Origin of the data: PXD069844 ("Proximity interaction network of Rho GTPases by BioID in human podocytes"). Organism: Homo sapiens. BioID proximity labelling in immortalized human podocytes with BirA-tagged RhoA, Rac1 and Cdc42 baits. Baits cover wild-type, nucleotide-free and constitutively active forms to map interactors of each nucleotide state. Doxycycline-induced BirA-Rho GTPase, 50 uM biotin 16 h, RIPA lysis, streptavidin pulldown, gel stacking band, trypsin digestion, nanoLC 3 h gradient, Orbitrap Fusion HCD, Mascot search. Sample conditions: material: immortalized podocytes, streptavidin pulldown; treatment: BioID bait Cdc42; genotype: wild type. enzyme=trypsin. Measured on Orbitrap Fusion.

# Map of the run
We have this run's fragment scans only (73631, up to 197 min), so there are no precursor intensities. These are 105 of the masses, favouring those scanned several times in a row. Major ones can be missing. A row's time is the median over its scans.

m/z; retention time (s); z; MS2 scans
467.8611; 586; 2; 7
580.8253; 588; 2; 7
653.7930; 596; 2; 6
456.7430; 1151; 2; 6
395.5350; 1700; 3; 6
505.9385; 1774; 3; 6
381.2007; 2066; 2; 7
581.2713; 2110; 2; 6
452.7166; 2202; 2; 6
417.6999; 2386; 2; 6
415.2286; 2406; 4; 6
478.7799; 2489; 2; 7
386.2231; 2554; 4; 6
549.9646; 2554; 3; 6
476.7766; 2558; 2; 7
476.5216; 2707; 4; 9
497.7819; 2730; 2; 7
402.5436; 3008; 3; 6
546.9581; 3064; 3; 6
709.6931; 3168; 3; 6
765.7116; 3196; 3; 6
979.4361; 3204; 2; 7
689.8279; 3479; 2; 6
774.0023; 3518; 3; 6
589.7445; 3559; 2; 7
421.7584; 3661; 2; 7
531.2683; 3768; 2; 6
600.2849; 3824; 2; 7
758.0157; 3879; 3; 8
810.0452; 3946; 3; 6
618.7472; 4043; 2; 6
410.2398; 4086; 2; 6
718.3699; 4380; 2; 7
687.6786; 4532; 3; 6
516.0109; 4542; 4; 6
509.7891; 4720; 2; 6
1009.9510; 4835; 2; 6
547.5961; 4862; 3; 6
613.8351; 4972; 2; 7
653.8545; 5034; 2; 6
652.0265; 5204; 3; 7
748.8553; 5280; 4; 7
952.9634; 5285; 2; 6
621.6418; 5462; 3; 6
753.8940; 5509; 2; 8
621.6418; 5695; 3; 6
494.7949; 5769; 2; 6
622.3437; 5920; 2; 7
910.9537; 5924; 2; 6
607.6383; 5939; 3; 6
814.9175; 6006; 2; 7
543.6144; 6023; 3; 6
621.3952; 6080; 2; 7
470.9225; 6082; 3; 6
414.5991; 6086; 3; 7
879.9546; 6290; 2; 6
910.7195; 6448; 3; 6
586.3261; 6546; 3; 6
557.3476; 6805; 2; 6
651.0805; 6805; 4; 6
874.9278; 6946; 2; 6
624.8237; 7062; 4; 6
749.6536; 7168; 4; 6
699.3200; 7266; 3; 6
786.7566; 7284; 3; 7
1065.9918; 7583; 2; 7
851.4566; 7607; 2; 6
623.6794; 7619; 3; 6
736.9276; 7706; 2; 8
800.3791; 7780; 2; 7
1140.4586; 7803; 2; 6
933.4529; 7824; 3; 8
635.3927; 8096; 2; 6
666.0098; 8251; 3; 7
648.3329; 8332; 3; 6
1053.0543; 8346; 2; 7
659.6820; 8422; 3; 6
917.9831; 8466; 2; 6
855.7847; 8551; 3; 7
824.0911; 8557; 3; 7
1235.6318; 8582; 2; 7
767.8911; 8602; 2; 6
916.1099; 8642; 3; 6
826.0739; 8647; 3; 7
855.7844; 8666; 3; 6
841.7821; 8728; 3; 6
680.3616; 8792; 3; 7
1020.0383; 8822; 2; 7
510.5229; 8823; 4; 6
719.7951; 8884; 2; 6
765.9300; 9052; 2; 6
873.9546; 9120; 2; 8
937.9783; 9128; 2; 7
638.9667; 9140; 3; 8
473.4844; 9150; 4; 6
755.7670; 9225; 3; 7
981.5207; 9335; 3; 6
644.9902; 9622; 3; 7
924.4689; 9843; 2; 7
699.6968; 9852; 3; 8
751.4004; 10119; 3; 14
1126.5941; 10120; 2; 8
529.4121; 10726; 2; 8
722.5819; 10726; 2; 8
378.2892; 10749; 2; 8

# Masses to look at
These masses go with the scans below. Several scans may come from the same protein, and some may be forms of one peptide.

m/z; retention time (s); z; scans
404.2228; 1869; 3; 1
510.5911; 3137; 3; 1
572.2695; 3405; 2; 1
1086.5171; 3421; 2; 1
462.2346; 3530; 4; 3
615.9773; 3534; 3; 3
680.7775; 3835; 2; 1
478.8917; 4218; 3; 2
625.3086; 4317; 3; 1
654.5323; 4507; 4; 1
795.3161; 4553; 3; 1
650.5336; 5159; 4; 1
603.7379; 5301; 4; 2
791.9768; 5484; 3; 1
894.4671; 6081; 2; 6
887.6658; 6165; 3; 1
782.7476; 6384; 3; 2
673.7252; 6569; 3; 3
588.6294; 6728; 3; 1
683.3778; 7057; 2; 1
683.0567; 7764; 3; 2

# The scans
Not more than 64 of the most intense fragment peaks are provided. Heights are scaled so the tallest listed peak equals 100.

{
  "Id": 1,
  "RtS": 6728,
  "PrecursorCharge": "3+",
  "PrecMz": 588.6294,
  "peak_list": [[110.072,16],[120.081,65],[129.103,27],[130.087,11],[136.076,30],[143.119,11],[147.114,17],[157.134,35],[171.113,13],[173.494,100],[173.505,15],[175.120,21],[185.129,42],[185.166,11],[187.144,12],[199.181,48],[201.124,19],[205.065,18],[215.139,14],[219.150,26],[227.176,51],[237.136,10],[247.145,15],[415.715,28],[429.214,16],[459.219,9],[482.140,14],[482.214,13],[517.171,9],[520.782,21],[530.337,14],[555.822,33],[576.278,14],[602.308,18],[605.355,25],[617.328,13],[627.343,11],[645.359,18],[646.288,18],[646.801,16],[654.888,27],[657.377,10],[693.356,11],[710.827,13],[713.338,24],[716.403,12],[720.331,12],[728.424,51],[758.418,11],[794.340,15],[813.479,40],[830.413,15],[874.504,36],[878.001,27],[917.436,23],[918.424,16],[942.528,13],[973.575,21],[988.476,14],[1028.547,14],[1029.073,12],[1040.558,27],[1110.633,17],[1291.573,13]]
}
Peak labels: {"147.114": "y1 +K", "429.214": "y5", "576.278": "y6 +F", "713.338": "y7 +H", "917.436": "y9 +GF", "459.219": "y9(2+)", "988.476": "y10 +A", "1291.573": "y13 +STD", "646.288": "y13(2+)", "227.176": "b2 +LL", "129.103": "y1-18", "130.087": "y1-17", "710.827": "y14-18(2+)", "758.418": "b7-18", "199.181": "a2", "110.072": "H immonium", "120.081": "F immonium"}
Putative peptide: LLVFSTDAGFHFAGD[Dehydrated]GK
Confidence in the match: 85%
Other candidates: -
From: Integrin beta-1 (ITGB1, P05556)

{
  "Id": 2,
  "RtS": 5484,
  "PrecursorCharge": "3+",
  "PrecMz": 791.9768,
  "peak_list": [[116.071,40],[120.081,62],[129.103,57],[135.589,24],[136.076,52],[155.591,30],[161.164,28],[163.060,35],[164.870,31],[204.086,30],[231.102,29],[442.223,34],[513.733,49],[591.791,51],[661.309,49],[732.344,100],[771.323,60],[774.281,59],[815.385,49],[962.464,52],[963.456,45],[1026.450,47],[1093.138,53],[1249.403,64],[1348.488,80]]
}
Peak labels: {"661.309": "y5", "732.344": "y6 +A", "1026.450": "y8 +FM[Oxidation]", "513.733": "y8(2+)", "774.281": "b6", "1249.403": "b11", "1348.488": "b12 +V", "815.385": "y7-64", "120.081": "F immonium"}
Putative peptide: [Formyl]-REC[Carboxymethyl]PSDEC[Carboxymethyl]GAGVFM[Oxidation]ASHFDR
Confidence in the match: 25%
Other candidates: REC[Carboxymethyl]PS[Formyl]DEC[Carboxymethyl]GAGVFM[Oxidation]ASHFDR (10%)
From: Ubiquitin-ribosomal protein eS31 fusion protein (RPS27A, P62979), if the peptide is right

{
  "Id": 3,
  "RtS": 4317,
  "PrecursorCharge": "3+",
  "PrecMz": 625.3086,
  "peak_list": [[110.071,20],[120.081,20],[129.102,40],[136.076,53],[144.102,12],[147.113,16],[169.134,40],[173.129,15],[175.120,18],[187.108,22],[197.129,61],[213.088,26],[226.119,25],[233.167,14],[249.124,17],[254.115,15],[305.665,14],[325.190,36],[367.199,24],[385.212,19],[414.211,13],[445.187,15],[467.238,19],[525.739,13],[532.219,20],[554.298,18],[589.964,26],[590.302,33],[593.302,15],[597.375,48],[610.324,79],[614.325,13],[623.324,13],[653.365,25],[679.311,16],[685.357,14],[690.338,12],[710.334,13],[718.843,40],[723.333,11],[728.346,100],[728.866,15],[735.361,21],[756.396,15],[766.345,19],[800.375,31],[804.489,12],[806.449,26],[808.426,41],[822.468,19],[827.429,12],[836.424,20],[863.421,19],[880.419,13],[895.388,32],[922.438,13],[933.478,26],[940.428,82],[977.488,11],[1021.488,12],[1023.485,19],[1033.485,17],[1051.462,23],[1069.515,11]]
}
Peak labels: {"147.113": "y1 +K", "445.187": "y3 +HC[Carboxymethyl]", "532.219": "y4 +S", "728.346": "y6 +PV", "940.428": "y8 +PD", "385.212": "b3 +[Formyl]-DKL", "610.324": "b5 +PQ", "305.665": "b5(2+)", "806.449": "b7 +PV", "129.102": "y1-18", "710.334": "y6-18", "1051.462": "y9-17", "525.739": "y9-18(2+)", "254.115": "b2-18", "367.199": "b3-18", "593.302": "b5-17", "325.190": "int(QPV)", "110.071": "H immonium"}
Putative peptide: [Formyl]-DKLPQPVQPDPVSHC[Carboxymethyl]K
Confidence in the match: 70%
Other candidates: -
From: Integrin beta-1 (ITGB1, P05556), if the peptide is right

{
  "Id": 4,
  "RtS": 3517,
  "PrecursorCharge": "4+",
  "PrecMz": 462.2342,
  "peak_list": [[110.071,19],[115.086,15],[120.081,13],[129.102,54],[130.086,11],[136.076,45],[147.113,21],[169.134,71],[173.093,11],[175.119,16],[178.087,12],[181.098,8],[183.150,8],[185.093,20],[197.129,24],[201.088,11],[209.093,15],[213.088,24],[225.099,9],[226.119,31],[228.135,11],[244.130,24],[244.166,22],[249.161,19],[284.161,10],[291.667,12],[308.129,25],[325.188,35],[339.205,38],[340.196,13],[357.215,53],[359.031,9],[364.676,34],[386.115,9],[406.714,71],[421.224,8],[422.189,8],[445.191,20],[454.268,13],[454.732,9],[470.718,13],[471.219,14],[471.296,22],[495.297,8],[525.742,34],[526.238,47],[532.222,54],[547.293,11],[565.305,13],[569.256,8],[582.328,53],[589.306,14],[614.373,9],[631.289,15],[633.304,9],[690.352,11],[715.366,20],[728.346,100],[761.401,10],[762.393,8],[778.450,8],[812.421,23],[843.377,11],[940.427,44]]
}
Peak labels: {"147.113": "y1 +K", "308.129": "y2 +C[Carboxymethyl]", "445.191": "y3 +H", "532.222": "y4 +S", "631.289": "y5 +V", "728.346": "y6 +P", "364.676": "y6(2+)", "843.377": "y7 +D", "422.189": "y7(2+)", "940.427": "y8 +P", "470.718": "y8(2+)", "244.130": "b2 +DK", "357.215": "b3 +L", "454.268": "b4 +P", "582.328": "b5 +Q", "291.667": "b5(2+)", "340.196": "b6(2+) +P", "778.450": "b7 +V", "129.102": "y1-18", "130.086": "y1-17", "525.742": "y9-18(2+)", "526.238": "y9-17(2+)", "226.119": "b2-18", "339.205": "b3-18", "565.305": "b5-17", "761.401": "b14-17(2+)", "169.134": "int(PV-28)", "185.093": "int(PD-28)", "197.129": "int(PV)", "213.088": "int(PD)", "225.099": "int(SH)", "228.135": "int(VQ)", "284.161": "int(PVS)", "325.188": "int(QPV)", "386.115": "int(SHC[Carboxymethyl])", "421.224": "int(PVSH)", "633.304": "int(PDPVSH)", "110.071": "H immonium", "471.219": "y8(2+)+i"}
Putative peptide: DKLPQPVQPDPVSHC[Carboxymethyl]K
Confidence in the match: 99%
Other candidates: -
From: Integrin beta-1 (ITGB1, P05556)

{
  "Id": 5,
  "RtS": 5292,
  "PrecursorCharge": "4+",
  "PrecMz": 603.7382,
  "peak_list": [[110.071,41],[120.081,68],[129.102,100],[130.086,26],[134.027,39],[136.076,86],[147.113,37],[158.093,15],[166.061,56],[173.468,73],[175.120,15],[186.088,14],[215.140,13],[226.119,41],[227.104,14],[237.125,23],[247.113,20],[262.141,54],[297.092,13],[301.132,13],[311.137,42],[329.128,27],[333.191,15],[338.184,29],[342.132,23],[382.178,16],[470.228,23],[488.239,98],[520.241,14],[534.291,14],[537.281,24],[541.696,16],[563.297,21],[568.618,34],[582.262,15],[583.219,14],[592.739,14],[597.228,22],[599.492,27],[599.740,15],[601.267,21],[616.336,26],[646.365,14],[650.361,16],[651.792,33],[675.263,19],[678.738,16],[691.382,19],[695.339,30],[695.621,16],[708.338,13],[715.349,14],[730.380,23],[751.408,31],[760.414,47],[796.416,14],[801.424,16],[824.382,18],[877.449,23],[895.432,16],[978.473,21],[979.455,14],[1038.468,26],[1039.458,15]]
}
Peak labels: {"147.113": "y1 +K", "262.141": "y2 +D", "488.239": "y4 +PE", "616.336": "y5 +K", "730.380": "y6 +N", "877.449": "y7 +F", "1038.468": "y8 +C[Carboxymethyl]", "601.267": "y9(2+) +Y", "651.792": "y10(2+) +T", "708.338": "y11(2+) +L", "166.061": "b1 +[Formyl]-H", "329.128": "b2 +Y", "675.263": "b5 +C[Carboxymethyl]GK", "129.102": "y1-18", "130.086": "y1-17", "470.228": "y4-18", "678.738": "b10-18(2+)", "301.132": "a2", "599.492": "precursor-17(4+)", "215.140": "int(LT)", "227.104": "int(PE)", "342.132": "int(PED)", "110.071": "H immonium", "120.081": "F immonium", "136.076": "Y immonium", "599.740": "precursor-17(4+)+i"}
Putative peptide: [Formyl]-HYC[Carboxymethyl]GKC[Carboxymethyl]C[Carboxymethyl]LTYC[Carboxymethyl]FNKPEDK
Confidence in the match: 85%
Other candidates: -
From: Ubiquitin-ribosomal protein eS31 fusion protein (RPS27A, P62979)

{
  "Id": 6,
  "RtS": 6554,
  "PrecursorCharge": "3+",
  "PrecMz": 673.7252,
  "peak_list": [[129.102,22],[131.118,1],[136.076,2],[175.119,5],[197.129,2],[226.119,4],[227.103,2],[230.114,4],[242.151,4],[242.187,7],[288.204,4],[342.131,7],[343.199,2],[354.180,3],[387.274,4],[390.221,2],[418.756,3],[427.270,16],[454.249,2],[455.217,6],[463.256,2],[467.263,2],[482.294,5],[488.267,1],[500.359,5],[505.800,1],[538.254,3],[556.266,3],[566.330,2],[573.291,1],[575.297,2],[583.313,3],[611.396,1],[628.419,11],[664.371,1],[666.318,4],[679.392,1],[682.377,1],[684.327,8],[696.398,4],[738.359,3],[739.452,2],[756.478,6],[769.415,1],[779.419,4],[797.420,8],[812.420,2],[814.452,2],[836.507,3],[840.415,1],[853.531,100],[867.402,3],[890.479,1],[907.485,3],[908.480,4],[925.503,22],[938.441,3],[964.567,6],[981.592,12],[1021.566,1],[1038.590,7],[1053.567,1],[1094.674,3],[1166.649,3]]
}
Peak labels: {"175.119": "y1 +R", "288.204": "y2 +L", "387.274": "y3 +V", "500.359": "y4 +L", "628.419": "y5 +Q", "756.478": "y6 +Q", "853.531": "y7 +P", "427.270": "y7(2+)", "981.592": "y8 +Q", "1094.674": "y9 +I", "242.187": "b2 +LK", "583.313": "b5 +PED", "696.398": "b6 +I", "925.503": "b8 +TQ", "463.256": "b8(2+)", "1038.590": "b9 +I", "1166.649": "b10 +Q", "611.396": "y5-17", "739.452": "y6-17", "836.507": "y7-17", "418.756": "y7-17(2+)", "964.567": "y8-17", "390.221": "b7-18(2+)", "908.480": "b8-17", "454.249": "b8-18(2+)", "1021.566": "b9-17", "226.119": "int(QP)", "227.103": "int(PE)", "230.114": "int(TQ)", "242.151": "int(QI)", "342.131": "int(PED)", "343.199": "int(ITQ)", "354.180": "int(QPQ)", "455.217": "int(PEDI)", "467.263": "int(QIQP)", "556.266": "int(PEDIT)", "566.330": "int(PQQLV)", "684.327": "int(PEDITQ)"}
Putative peptide: LKPEDITQIQPQQLVLR
Confidence in the match: 99%
Other candidates: -
From: Integrin beta-1 (ITGB1, P05556)

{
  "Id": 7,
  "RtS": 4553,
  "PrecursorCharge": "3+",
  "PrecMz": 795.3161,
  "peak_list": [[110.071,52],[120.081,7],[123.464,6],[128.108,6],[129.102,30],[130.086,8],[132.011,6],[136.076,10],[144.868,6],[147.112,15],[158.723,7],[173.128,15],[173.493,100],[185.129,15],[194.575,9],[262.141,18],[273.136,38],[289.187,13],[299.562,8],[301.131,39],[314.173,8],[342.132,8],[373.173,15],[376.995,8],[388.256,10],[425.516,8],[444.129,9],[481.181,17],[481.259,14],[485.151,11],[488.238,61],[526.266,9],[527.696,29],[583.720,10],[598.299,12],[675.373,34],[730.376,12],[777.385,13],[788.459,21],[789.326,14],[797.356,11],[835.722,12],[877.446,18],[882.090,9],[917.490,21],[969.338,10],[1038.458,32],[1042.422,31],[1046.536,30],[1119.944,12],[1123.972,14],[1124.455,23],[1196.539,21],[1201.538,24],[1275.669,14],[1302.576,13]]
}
Relative to scan 5, the neutral mass is about 28.00 Da lighter. The peaks in common include scan 5's y1, y2, y4, y6, y7 and y8. Moved by the same mass: that scan's b2 to 301.131.
Peak labels: {"147.112": "y1 +K", "262.141": "y2 +D", "488.238": "y4 +PE", "730.376": "y6 +NK", "877.446": "y7 +F", "1038.458": "y8 +C[Carboxymethyl]", "1302.576": "y10 +TY", "1042.422": "y16(2+)", "301.131": "b2 +HY", "485.151": "b7(2+)", "129.102": "y1-18", "130.086": "y1-17", "373.173": "y3-18", "273.136": "a2", "342.132": "int(PED)", "110.071": "H immonium", "120.081": "F immonium", "136.076": "Y immonium"}
Putative peptide: HYC[Carboxymethyl]GKC[Carboxymethyl]C[Carboxymethyl]LTYC[Carboxymethyl]FNKPEDK
Confidence in the match: 99%
Other candidates: -
From: Ubiquitin-ribosomal protein eS31 fusion protein (RPS27A, P62979)

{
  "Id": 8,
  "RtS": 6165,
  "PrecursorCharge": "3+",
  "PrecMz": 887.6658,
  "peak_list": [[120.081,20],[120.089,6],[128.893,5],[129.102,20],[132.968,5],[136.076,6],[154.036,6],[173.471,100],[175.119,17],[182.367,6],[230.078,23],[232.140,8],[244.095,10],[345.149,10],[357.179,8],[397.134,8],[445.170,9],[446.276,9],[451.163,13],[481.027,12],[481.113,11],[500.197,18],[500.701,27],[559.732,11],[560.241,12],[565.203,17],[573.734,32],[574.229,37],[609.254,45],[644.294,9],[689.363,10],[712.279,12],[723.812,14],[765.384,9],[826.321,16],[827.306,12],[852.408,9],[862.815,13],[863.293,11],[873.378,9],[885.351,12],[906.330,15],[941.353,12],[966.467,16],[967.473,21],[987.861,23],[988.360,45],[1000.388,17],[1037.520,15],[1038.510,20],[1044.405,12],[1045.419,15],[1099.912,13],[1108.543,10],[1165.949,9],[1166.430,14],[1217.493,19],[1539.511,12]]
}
Peak labels: {"175.119": "y1 +R", "451.163": "y3 +C[Carboxymethyl]D", "565.203": "y4 +N", "712.279": "y5 +F", "826.321": "y6 +N", "941.353": "y7 +D", "1539.511": "y11", "862.815": "y13(2+) +GK", "906.330": "y14(2+) +S", "987.861": "y15(2+) +Y", "1044.405": "y16(2+) +I", "1165.949": "y18(2+) +NE", "230.078": "b2 +DN", "445.170": "b4 +TN", "1099.912": "y17-18(2+)", "357.179": "int(NEI)", "120.081": "F immonium", "136.076": "Y immonium", "988.360": "y15(2+)+i"}
Putative peptide: DNTNEIYSGKFC[Carboxymethyl]EC[Carboxymethyl]DNFNC[Carboxymethyl]DR
Confidence in the match: 99%
Other candidates: -
From: Integrin beta-1 (ITGB1, P05556)

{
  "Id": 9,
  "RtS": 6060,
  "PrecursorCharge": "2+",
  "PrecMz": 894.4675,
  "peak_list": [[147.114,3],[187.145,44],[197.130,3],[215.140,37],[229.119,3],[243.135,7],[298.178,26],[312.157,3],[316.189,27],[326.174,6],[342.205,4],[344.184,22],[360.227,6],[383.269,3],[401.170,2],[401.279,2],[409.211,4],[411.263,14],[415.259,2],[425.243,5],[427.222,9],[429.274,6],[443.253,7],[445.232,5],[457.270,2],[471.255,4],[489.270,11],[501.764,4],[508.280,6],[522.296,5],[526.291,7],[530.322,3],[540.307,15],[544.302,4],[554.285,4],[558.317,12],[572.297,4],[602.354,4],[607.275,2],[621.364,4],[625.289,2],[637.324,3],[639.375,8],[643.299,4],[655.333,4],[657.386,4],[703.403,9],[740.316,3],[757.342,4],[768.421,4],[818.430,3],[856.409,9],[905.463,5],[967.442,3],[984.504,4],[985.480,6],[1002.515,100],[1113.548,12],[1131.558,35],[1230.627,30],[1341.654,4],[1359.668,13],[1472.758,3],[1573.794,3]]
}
Peak labels: {"147.114": "y1 +K", "360.227": "y3 +NV", "489.270": "y4 +E", "602.354": "y5 +I", "703.403": "y6 +T", "818.430": "y7 +D", "905.463": "y8 +S", "1002.515": "y9 +P", "501.764": "y9(2+)", "1131.558": "y10 +E", "1230.627": "y11 +V", "1359.668": "y12 +E", "1472.758": "y13 +L", "1573.794": "y14 +T", "215.140": "b2 +TI", "316.189": "b3 +T", "429.274": "b4 +L", "558.317": "b5 +E", "657.386": "b6 +V", "471.255": "y4-18", "984.504": "y9-18", "1113.548": "y10-18", "1341.654": "y12-18", "197.130": "b2-18", "298.178": "b3-18", "411.263": "b4-18", "540.307": "b5-18", "639.375": "b6-18", "768.421": "b7-18", "187.145": "a2", "401.279": "a4", "530.322": "a5", "229.119": "int(EV)", "243.135": "int(LE)", "326.174": "int(VEP)", "342.205": "int(LEV)", "344.184": "int(TLE)", "401.170": "int(PSDT)", "443.253": "int(TLEV)", "457.270": "int(ITLE)", "643.299": "int(PSDTIE)"}
Putative peptide: TITLEVEPSDTIENVK
Confidence in the match: 99%
Other candidates: -
From: Ubiquitin-ribosomal protein eS31 fusion protein (RPS27A, P62979) (or a close relative)

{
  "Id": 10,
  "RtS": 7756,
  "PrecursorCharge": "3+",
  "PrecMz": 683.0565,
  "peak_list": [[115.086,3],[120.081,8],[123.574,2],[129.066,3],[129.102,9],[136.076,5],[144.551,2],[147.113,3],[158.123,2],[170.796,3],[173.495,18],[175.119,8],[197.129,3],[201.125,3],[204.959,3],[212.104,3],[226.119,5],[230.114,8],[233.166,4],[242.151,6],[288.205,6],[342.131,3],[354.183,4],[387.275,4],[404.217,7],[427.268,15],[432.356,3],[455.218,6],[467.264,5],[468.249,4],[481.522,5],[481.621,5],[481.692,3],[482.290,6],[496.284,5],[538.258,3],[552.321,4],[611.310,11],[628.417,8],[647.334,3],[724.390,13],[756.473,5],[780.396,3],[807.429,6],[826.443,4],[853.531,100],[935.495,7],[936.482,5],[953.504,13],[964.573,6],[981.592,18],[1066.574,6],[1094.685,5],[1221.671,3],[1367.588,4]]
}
Relative to scan 6, this peptide measures about 27.99 Da heavier. Shared peaks include scan 6's y2, y3, y5, y6, y7, y7(2+), y8 and y9. Moved by the same mass: that scan's b5 to 611.310, b6 to 724.390, b8 to 953.504, b9 to 1066.574.
Peak labels: {"175.119": "y1 +R", "288.205": "y2 +L", "387.275": "y3 +V", "628.417": "y5 +QL", "756.473": "y6 +Q", "853.531": "y7 +P", "427.268": "y7(2+)", "981.592": "y8 +Q", "1094.685": "y9 +I", "496.284": "b4", "611.310": "b5 +D", "724.390": "b6 +I", "953.504": "b8 +TQ", "1066.574": "b9 +I", "964.573": "y8-17", "354.183": "b6-17(2+)", "807.429": "b7-18", "404.217": "b7-18(2+)", "935.495": "b8-18", "936.482": "b8-17", "468.249": "b8-18(2+)", "212.104": "int(TQ-18)", "226.119": "int(QP)", "230.114": "int(TQ)", "242.151": "int(QI)", "342.131": "int(PED)", "455.218": "int(PEDI)", "467.264": "int(QIQP)"}
Putative peptide: [Formyl]-LKPEDITQIQPQQLVLR
Confidence in the match: 85%
Other candidates: -
From: Integrin beta-1 (ITGB1, P05556)

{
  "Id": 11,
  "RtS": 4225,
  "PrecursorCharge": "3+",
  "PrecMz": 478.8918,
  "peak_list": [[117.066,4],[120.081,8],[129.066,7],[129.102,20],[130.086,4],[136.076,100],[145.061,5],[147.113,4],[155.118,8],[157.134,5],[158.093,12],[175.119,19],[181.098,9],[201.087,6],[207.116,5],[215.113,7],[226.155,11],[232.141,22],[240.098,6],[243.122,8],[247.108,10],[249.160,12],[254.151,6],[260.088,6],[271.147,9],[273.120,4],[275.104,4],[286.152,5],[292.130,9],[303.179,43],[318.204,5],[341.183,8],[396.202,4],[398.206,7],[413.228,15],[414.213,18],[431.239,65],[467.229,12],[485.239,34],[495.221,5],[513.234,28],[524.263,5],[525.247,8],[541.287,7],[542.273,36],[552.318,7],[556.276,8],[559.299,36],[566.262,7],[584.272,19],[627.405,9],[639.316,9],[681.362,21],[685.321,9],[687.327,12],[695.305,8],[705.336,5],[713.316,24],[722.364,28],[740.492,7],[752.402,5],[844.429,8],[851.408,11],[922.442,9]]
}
Peak labels: none made
Putative peptide: no peptide assigned

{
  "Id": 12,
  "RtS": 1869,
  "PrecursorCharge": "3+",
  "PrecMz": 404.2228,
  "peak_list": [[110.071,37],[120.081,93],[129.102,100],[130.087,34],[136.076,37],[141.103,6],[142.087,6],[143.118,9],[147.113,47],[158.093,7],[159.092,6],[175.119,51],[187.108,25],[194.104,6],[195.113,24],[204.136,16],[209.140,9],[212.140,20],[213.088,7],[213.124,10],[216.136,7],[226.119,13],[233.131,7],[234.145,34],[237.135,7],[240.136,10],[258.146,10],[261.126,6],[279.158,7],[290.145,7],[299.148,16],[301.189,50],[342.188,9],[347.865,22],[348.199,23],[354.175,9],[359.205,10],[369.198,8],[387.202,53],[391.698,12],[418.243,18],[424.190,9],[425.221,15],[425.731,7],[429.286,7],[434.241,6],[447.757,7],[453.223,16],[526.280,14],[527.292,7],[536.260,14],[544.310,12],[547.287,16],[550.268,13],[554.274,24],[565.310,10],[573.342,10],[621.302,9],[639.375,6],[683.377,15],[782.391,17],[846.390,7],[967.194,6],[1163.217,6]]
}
Peak labels: {"147.113": "y1 +K", "204.136": "y2 +G", "301.189": "y3 +P", "429.286": "y4 +K", "544.310": "y5 +D", "299.148": "b2 +[Formyl]-NR", "453.223": "b4 +PG", "554.274": "b5 +T", "782.391": "b7 +LD", "391.698": "b7(2+)", "129.102": "y1-18", "130.087": "y1-17", "187.108": "y2-17", "527.292": "y5-17", "639.375": "y6-18", "447.757": "y9-18(2+)", "536.260": "b5-18", "526.280": "a5"}
Putative peptide: [Formyl]-NRPGTLDKPGK
Confidence in the match: 80%
Other candidates: -
From: Sickle tail protein homolog (KIAA1217, Q5T5P2), if the peptide is right

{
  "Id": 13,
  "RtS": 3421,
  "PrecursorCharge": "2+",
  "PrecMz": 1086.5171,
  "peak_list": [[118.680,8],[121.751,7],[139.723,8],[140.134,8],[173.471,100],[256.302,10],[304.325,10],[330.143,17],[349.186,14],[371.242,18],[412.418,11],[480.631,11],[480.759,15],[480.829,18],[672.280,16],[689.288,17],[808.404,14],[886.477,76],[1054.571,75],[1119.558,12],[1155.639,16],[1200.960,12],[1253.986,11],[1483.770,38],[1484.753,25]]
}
Peak labels: {"349.186": "y3 +SSR", "886.477": "y9", "1054.571": "y11 +PA", "1155.639": "y12 +T", "1483.770": "y16", "689.288": "b8", "330.143": "int(QSN)"}
Putative peptide: ASSGGQSNPGSSTPAPGAAQLSSR
Confidence in the match: 60%
Other candidates: -
From: Nostrin (NOSTRIN, Q8IVI9), if the peptide is right

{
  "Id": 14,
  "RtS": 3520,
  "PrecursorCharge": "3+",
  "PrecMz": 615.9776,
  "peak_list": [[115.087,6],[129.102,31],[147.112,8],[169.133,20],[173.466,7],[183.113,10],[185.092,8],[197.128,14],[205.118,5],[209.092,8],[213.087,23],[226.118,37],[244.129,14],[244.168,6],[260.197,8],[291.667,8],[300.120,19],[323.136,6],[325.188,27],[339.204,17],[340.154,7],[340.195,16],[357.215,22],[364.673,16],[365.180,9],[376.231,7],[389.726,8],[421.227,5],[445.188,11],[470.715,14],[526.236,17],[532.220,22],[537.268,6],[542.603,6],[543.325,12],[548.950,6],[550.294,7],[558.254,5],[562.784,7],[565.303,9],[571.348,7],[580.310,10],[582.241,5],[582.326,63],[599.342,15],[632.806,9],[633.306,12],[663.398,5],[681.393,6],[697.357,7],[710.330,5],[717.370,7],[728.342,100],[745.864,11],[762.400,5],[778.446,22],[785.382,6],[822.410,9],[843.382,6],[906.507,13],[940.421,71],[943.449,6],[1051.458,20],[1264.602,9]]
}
Same neutral mass as scan 4, at another charge and at about the same time. The peaks in common include scan 4's b7, y1, y3, y4, y6, y6(2+), y8 and y8(2+).
Peak labels: {"147.112": "y1 +K", "445.188": "y3 +HC[Carboxymethyl]", "532.220": "y4 +S", "728.342": "y6 +PV", "364.673": "y6(2+)", "940.421": "y8 +PD", "470.715": "y8(2+)", "1264.602": "y11 +PVQ", "632.806": "y11(2+)", "244.129": "b2 +DK", "357.215": "b3 +L", "582.326": "b5 +PQ", "291.667": "b5(2+)", "340.195": "b6(2+) +P", "778.446": "b7 +V", "389.726": "b7(2+)", "906.507": "b8 +Q", "129.102": "y1-18", "710.330": "y6-18", "1051.458": "y9-17", "526.236": "y9-17(2+)", "226.118": "b2-18", "339.204": "b3-18", "565.303": "b5-17", "169.133": "int(PV-28)", "185.092": "int(PD-28)", "197.128": "int(PV)", "213.087": "int(PD)", "325.188": "int(QPV)", "537.268": "int(PVQPD)", "633.306": "y11(2+)+i"}
Putative peptide: DKLPQPVQPDPVSHC[Carboxymethyl]K
Confidence in the match: 99%
Other candidates: -
From: Integrin beta-1 (ITGB1, P05556)

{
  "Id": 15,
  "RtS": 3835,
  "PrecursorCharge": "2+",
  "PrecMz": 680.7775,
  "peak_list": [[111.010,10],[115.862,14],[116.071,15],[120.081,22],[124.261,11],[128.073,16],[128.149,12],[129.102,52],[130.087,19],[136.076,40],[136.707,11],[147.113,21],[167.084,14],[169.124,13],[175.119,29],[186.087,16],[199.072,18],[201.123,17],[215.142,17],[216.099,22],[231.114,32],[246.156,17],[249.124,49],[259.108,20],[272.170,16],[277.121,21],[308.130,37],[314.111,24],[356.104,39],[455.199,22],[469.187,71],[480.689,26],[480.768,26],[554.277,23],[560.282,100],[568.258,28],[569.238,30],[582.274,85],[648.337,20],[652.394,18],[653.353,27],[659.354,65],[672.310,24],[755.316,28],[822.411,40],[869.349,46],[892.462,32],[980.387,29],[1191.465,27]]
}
Peak labels: {"147.113": "y1 +K", "308.130": "y2 +C[Carboxymethyl]", "455.199": "y3 +F", "569.238": "y4 +N", "755.316": "y6 +GE", "869.349": "y7 +N", "277.121": "b2 +EF", "129.102": "y1-18", "130.087": "y1-17", "980.387": "y8-17", "259.108": "b2-18", "249.124": "a2", "120.081": "F immonium"}
Putative peptide: EFSQNGENFC[Carboxymethyl]K
Confidence in the match: 99%
Other candidates: -
From: Nostrin (NOSTRIN, Q8IVI9)

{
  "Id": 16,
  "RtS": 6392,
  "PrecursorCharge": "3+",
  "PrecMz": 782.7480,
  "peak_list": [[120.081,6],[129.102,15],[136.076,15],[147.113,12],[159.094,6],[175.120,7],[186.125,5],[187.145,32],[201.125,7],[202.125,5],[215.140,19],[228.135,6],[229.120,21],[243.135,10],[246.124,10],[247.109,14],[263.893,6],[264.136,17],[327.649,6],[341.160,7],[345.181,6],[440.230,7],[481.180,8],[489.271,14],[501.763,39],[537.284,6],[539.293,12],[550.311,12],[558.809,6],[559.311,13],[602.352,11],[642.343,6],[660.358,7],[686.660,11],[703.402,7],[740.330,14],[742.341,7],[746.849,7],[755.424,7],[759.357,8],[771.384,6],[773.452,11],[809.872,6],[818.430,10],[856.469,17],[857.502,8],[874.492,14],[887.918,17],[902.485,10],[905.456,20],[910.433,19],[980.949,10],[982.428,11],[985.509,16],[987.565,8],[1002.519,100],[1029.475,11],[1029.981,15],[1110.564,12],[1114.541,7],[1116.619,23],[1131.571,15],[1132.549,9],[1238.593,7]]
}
Relative to scan 9, the neutral mass is about 558.30 Da heavier. Shared peaks include that scan's y4, y5, y6, y7, y8, y9, y9(2+) and y10. Moved by the same mass: scan 9's b3 to 874.492 (b8 here), b4 to 987.565 (b9 here), b5 to 1116.619 (b10 here).
Peak labels: {"147.113": "y1 +K", "489.271": "y4 +ENV", "602.352": "y5 +I", "703.402": "y6 +T", "818.430": "y7 +D", "905.456": "y8 +S", "1002.519": "y9 +P", "501.763": "y9(2+)", "1131.571": "y10 +E", "215.140": "b2 +TL", "559.311": "b5 +TGK[Carboxymethyl]", "660.358": "b6 +T", "773.452": "b7 +I", "874.492": "b8 +T", "987.565": "b9 +L", "1116.619": "b10 +E", "558.809": "b10(2+)", "129.102": "y1-18", "1114.541": "y10-17", "642.343": "b6-18", "755.424": "b7-18", "856.469": "b8-18", "985.509": "b18-17(2+)", "187.145": "a2", "201.125": "int(EV-28)", "229.120": "int(EV)", "243.135": "int(LE)", "345.181": "int(TGK[Carboxymethyl])"}
Putative peptide: TLTGK[Carboxymethyl]TITLEVEPSDTIENVK
Confidence in the match: 70%
Other candidates: -
From: Ubiquitin-ribosomal protein eS31 fusion protein (RPS27A, P62979) (or a close relative), if the peptide is right

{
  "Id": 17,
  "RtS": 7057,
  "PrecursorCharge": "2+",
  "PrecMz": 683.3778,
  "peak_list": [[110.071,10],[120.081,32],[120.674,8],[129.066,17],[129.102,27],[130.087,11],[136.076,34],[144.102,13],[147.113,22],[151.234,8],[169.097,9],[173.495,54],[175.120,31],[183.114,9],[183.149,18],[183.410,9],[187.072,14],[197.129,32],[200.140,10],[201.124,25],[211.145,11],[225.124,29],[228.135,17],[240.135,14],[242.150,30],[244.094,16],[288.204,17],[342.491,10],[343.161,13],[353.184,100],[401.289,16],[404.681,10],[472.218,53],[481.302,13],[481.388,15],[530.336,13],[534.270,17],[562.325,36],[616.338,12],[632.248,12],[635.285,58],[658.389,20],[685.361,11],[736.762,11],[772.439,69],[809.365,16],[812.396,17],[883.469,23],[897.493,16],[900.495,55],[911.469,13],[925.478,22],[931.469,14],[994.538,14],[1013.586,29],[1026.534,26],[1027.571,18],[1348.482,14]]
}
Peak labels: {"175.120": "y1 +R", "288.204": "y2 +L", "401.289": "y3 +L", "530.336": "y4 +E", "658.389": "y5 +Q", "772.439": "y6 +N", "900.495": "y7 +Q", "1013.586": "y8 +L", "225.124": "b2 +[Gln->pyro-Glu]-QL", "353.184": "b3 +Q", "883.469": "y7-17", "562.325": "y9-18(2+)", "197.129": "a2"}
Putative peptide: [Gln->pyro-Glu]-QLQLQNQELLR
Confidence in the match: 99%
Other candidates: -
From: Sickle tail protein homolog (KIAA1217, Q5T5P2)

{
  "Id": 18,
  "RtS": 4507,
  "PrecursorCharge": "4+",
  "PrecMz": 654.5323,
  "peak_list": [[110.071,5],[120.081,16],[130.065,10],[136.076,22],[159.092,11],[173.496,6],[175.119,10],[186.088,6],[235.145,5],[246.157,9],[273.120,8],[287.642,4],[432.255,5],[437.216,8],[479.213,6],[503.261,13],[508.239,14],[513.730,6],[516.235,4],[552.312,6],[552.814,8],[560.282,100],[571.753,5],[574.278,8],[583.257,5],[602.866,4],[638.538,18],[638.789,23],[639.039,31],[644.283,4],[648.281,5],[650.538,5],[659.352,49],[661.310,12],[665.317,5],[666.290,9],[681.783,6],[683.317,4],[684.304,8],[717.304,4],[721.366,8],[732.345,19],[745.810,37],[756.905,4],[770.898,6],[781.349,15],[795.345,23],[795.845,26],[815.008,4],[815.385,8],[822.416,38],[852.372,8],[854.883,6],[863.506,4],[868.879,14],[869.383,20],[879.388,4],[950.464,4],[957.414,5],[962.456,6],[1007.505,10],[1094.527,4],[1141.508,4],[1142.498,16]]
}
Peak labels: {"175.119": "y1 +R", "437.216": "y3 +FD", "574.278": "y4 +H", "287.642": "y4(2+)", "661.310": "y5 +S", "732.345": "y6 +A", "879.388": "y7 +M[Oxidation]", "513.730": "y8(2+) +F", "508.239": "b8(2+)", "681.783": "b11(2+) +EC[Carboxymethyl]G", "717.304": "b12(2+) +A", "745.810": "b13(2+) +G", "795.345": "b14(2+) +V", "868.879": "b15(2+) +F", "273.120": "y2-17", "644.283": "y5-17", "815.385": "y7-64", "962.456": "y8-64", "583.257": "y10-17(2+)", "638.538": "precursor-64(4+)", "186.088": "int(GAG)", "110.071": "H immonium", "120.081": "F immonium", "638.789": "precursor-64(4+)+i", "639.039": "precursor-64(4+)+2i", "795.845": "b14(2+)+i", "869.383": "b15(2+)+i"}
Putative peptide: LRREC[Carboxymethyl]PSDEC[Carboxymethyl]GAGVFM[Oxidation]ASHFDR
Confidence in the match: 99%
Other candidates: -
From: Ubiquitin-ribosomal protein eS31 fusion protein (RPS27A, P62979)

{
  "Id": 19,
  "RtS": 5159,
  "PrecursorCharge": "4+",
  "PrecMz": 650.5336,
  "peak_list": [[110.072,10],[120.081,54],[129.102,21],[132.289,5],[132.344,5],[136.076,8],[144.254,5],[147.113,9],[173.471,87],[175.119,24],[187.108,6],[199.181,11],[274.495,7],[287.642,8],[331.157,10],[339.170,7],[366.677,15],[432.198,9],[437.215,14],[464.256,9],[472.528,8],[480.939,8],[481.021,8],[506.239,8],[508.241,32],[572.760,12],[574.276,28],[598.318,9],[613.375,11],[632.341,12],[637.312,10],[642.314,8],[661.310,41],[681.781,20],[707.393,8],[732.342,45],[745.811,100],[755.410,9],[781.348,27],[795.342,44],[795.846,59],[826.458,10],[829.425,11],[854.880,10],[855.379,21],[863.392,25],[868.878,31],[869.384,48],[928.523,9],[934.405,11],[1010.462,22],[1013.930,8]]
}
Compared with scan 18, this peptide measures about 15.99 Da lighter. Shared peaks include that scan's b14(2+), b15(2+), y1, y3, y4, y4(2+), y5 and y6. Moved by the same mass: scan 18's y7 to 863.392.
Peak labels: {"175.119": "y1 +R", "437.215": "y3 +FD", "574.276": "y4 +H", "287.642": "y4(2+)", "661.310": "y5 +S", "331.157": "y5(2+)", "732.342": "y6 +A", "366.677": "y6(2+)", "863.392": "y7 +M", "432.198": "y7(2+)", "1010.462": "y8 +F", "508.241": "b8(2+)", "572.760": "b9(2+) +E", "681.781": "b11(2+) +C[Carboxymethyl]G", "745.811": "b13(2+) +AG", "795.342": "b14(2+) +V", "868.878": "b15(2+) +F", "934.405": "b16(2+) +M", "110.072": "H immonium", "120.081": "F immonium", "795.846": "b14(2+)+i", "869.384": "b15(2+)+i"}
Putative peptide: LRREC[Carboxymethyl]PSDEC[Carboxymethyl]GAGVFMASHFDR
Confidence in the match: 99%
Other candidates: -
From: Ubiquitin-ribosomal protein eS31 fusion protein (RPS27A, P62979)

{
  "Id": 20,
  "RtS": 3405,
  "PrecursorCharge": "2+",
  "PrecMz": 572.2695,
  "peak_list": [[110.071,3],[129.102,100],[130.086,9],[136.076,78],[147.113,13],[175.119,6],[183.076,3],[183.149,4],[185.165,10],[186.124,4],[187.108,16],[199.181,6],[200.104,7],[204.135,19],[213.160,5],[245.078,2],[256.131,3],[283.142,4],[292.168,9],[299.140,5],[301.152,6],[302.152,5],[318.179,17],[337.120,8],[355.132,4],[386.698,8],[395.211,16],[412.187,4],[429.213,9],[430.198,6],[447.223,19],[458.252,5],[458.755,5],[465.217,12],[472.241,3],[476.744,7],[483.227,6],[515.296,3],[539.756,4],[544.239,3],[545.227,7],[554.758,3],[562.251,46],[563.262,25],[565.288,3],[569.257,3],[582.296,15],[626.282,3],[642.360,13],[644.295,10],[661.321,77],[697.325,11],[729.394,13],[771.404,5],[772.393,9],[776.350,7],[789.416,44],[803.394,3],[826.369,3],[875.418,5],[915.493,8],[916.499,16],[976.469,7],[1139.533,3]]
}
Peak labels: {"147.113": "y1 +K", "204.135": "y2 +G", "318.179": "y3 +N", "447.223": "y4 +E", "562.251": "y5 +D", "661.321": "y6 +V", "789.416": "y7 +K", "395.211": "y7(2+)", "476.744": "y8(2+) +Y", "355.132": "b2 +[Formyl]-YY", "483.227": "b3 +K", "582.296": "b4 +V", "697.325": "b5 +D", "826.369": "b6 +E", "129.102": "y1-18", "130.086": "y1-17", "186.124": "y2-18", "187.108": "y2-17", "301.152": "y3-17", "429.213": "y4-18", "430.198": "y4-17", "544.239": "y5-18", "545.227": "y5-17", "644.295": "y6-17", "771.404": "y7-18", "772.393": "y7-17", "386.698": "y7-17(2+)", "337.120": "b2-18", "465.217": "b3-18", "245.078": "int(DE)", "292.168": "int(YK)", "472.241": "int(KVDE)", "136.076": "Y immonium"}
Putative peptide: [Formyl]-YYKVDENGK
Confidence in the match: 90%
Other candidates: -
From: Ubiquitin-ribosomal protein eS31 fusion protein (RPS27A, P62979)

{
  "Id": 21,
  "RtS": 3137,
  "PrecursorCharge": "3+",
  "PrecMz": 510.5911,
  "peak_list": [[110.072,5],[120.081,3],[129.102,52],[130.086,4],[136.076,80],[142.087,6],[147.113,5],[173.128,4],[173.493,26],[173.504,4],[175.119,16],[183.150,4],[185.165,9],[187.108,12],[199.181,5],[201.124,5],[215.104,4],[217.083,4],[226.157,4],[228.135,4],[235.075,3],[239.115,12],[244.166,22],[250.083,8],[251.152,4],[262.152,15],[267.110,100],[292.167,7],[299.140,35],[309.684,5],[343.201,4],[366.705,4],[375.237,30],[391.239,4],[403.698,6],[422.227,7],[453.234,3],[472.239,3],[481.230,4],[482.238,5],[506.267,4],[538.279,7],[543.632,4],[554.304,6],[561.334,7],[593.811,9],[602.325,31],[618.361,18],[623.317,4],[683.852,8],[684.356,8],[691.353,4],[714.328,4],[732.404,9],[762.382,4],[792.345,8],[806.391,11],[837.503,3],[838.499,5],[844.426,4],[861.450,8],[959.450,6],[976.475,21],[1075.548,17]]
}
Peak labels: {"175.119": "y1 +R", "262.152": "y2 +S", "375.237": "y3 +I", "561.334": "y4 +K[Carboxymethyl]", "618.361": "y5 +G", "309.684": "y5(2+)", "732.404": "y6 +N", "366.705": "y6(2+)", "861.450": "y7 +E", "976.475": "y8 +D", "1075.548": "y9 +V", "538.279": "y9(2+)", "602.325": "y10(2+) +K", "683.852": "y11(2+) +Y", "554.304": "b4", "844.426": "y7-17", "422.227": "y7-18(2+)", "959.450": "y8-17", "593.811": "y10-17(2+)", "299.140": "a2", "173.128": "int(IS-28)", "187.108": "int(VD-28)", "201.124": "int(IS)", "215.104": "int(VD)", "292.167": "int(YK)", "343.201": "int(KVD)", "391.239": "int(YKV)", "472.239": "int(KVDE)", "506.267": "int(YKVD)", "136.076": "Y immonium", "684.356": "y11(2+)+i"}
Putative peptide: YYKVDENGK[Carboxymethyl]ISR
Confidence in the match: 75%
Other candidates: -
From: Ubiquitin-ribosomal protein eS31 fusion protein (RPS27A, P62979), if the peptide is right

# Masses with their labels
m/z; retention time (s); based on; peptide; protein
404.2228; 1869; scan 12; [Formyl]-NRPGTLDKPGK (uncertain); KIAA1217, if the peptide is right
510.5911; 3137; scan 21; YYKVDENGK[Carboxymethyl]ISR (uncertain); RPS27A, if the peptide is right
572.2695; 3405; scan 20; [Formyl]-YYKVDENGK; RPS27A
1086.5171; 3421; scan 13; ASSGGQSNPGSSTPAPGAAQLSSR (uncertain); NOSTRIN, if the peptide is right
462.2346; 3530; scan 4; DKLPQPVQPDPVSHC[Carboxymethyl]K; ITGB1
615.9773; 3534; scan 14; DKLPQPVQPDPVSHC[Carboxymethyl]K; ITGB1
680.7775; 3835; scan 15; EFSQNGENFC[Carboxymethyl]K; NOSTRIN
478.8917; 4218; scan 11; unknown; -
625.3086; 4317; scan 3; [Formyl]-DKLPQPVQPDPVSHC[Carboxymethyl]K (uncertain); ITGB1, if the peptide is right
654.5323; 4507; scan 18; LRREC[Carboxymethyl]PSDEC[Carboxymethyl]GAGVFM[Oxidation]ASHFDR; RPS27A
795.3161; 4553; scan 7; HYC[Carboxymethyl]GKC[Carboxymethyl]C[Carboxymethyl]LTYC[Carboxymethyl]FNKPEDK; RPS27A
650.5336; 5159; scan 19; LRREC[Carboxymethyl]PSDEC[Carboxymethyl]GAGVFMASHFDR; RPS27A
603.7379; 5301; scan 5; [Formyl]-HYC[Carboxymethyl]GKC[Carboxymethyl]C[Carboxymethyl]LTYC[Carboxymethyl]FNKPEDK; RPS27A
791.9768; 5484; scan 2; [Formyl]-REC[Carboxymethyl]PSDEC[Carboxymethyl]GAGVFM[Oxidation]ASHFDR (only a guess); RPS27A, if the peptide is right
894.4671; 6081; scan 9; TITLEVEPSDTIENVK; RPS27A (or a close relative)
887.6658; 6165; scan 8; DNTNEIYSGKFC[Carboxymethyl]EC[Carboxymethyl]DNFNC[Carboxymethyl]DR; ITGB1
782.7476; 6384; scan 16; TLTGK[Carboxymethyl]TITLEVEPSDTIENVK (uncertain); RPS27A (or a close relative), if the peptide is right
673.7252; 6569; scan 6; LKPEDITQIQPQQLVLR; ITGB1
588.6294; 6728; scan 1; LLVFSTDAGFHFAGD[Dehydrated]GK; ITGB1
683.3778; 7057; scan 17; [Gln->pyro-Glu]-QLQLQNQELLR; KIAA1217
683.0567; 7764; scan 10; [Formyl]-LKPEDITQIQPQQLVLR; ITGB1

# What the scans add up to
- Scans 1, 4, 6, 8, 10 and 14: 4 peptides of Integrin beta-1 (ITGB1, P05556). These scans cover residues 106-122, 273-289, 542-562 and 677-692 of its 798 residues. Scan 3 may belong here too.
- Scans 5, 7, 9, 18, 19 and 20: 4 peptides of Ubiquitin-ribosomal protein eS31 fusion protein (RPS27A, P62979). These scans cover residues 12-27, 105-113 and 117-156 of its 156 residues. 1 of the peptides could also come from a close relative. Scans 2, 16 and 21 may belong here too.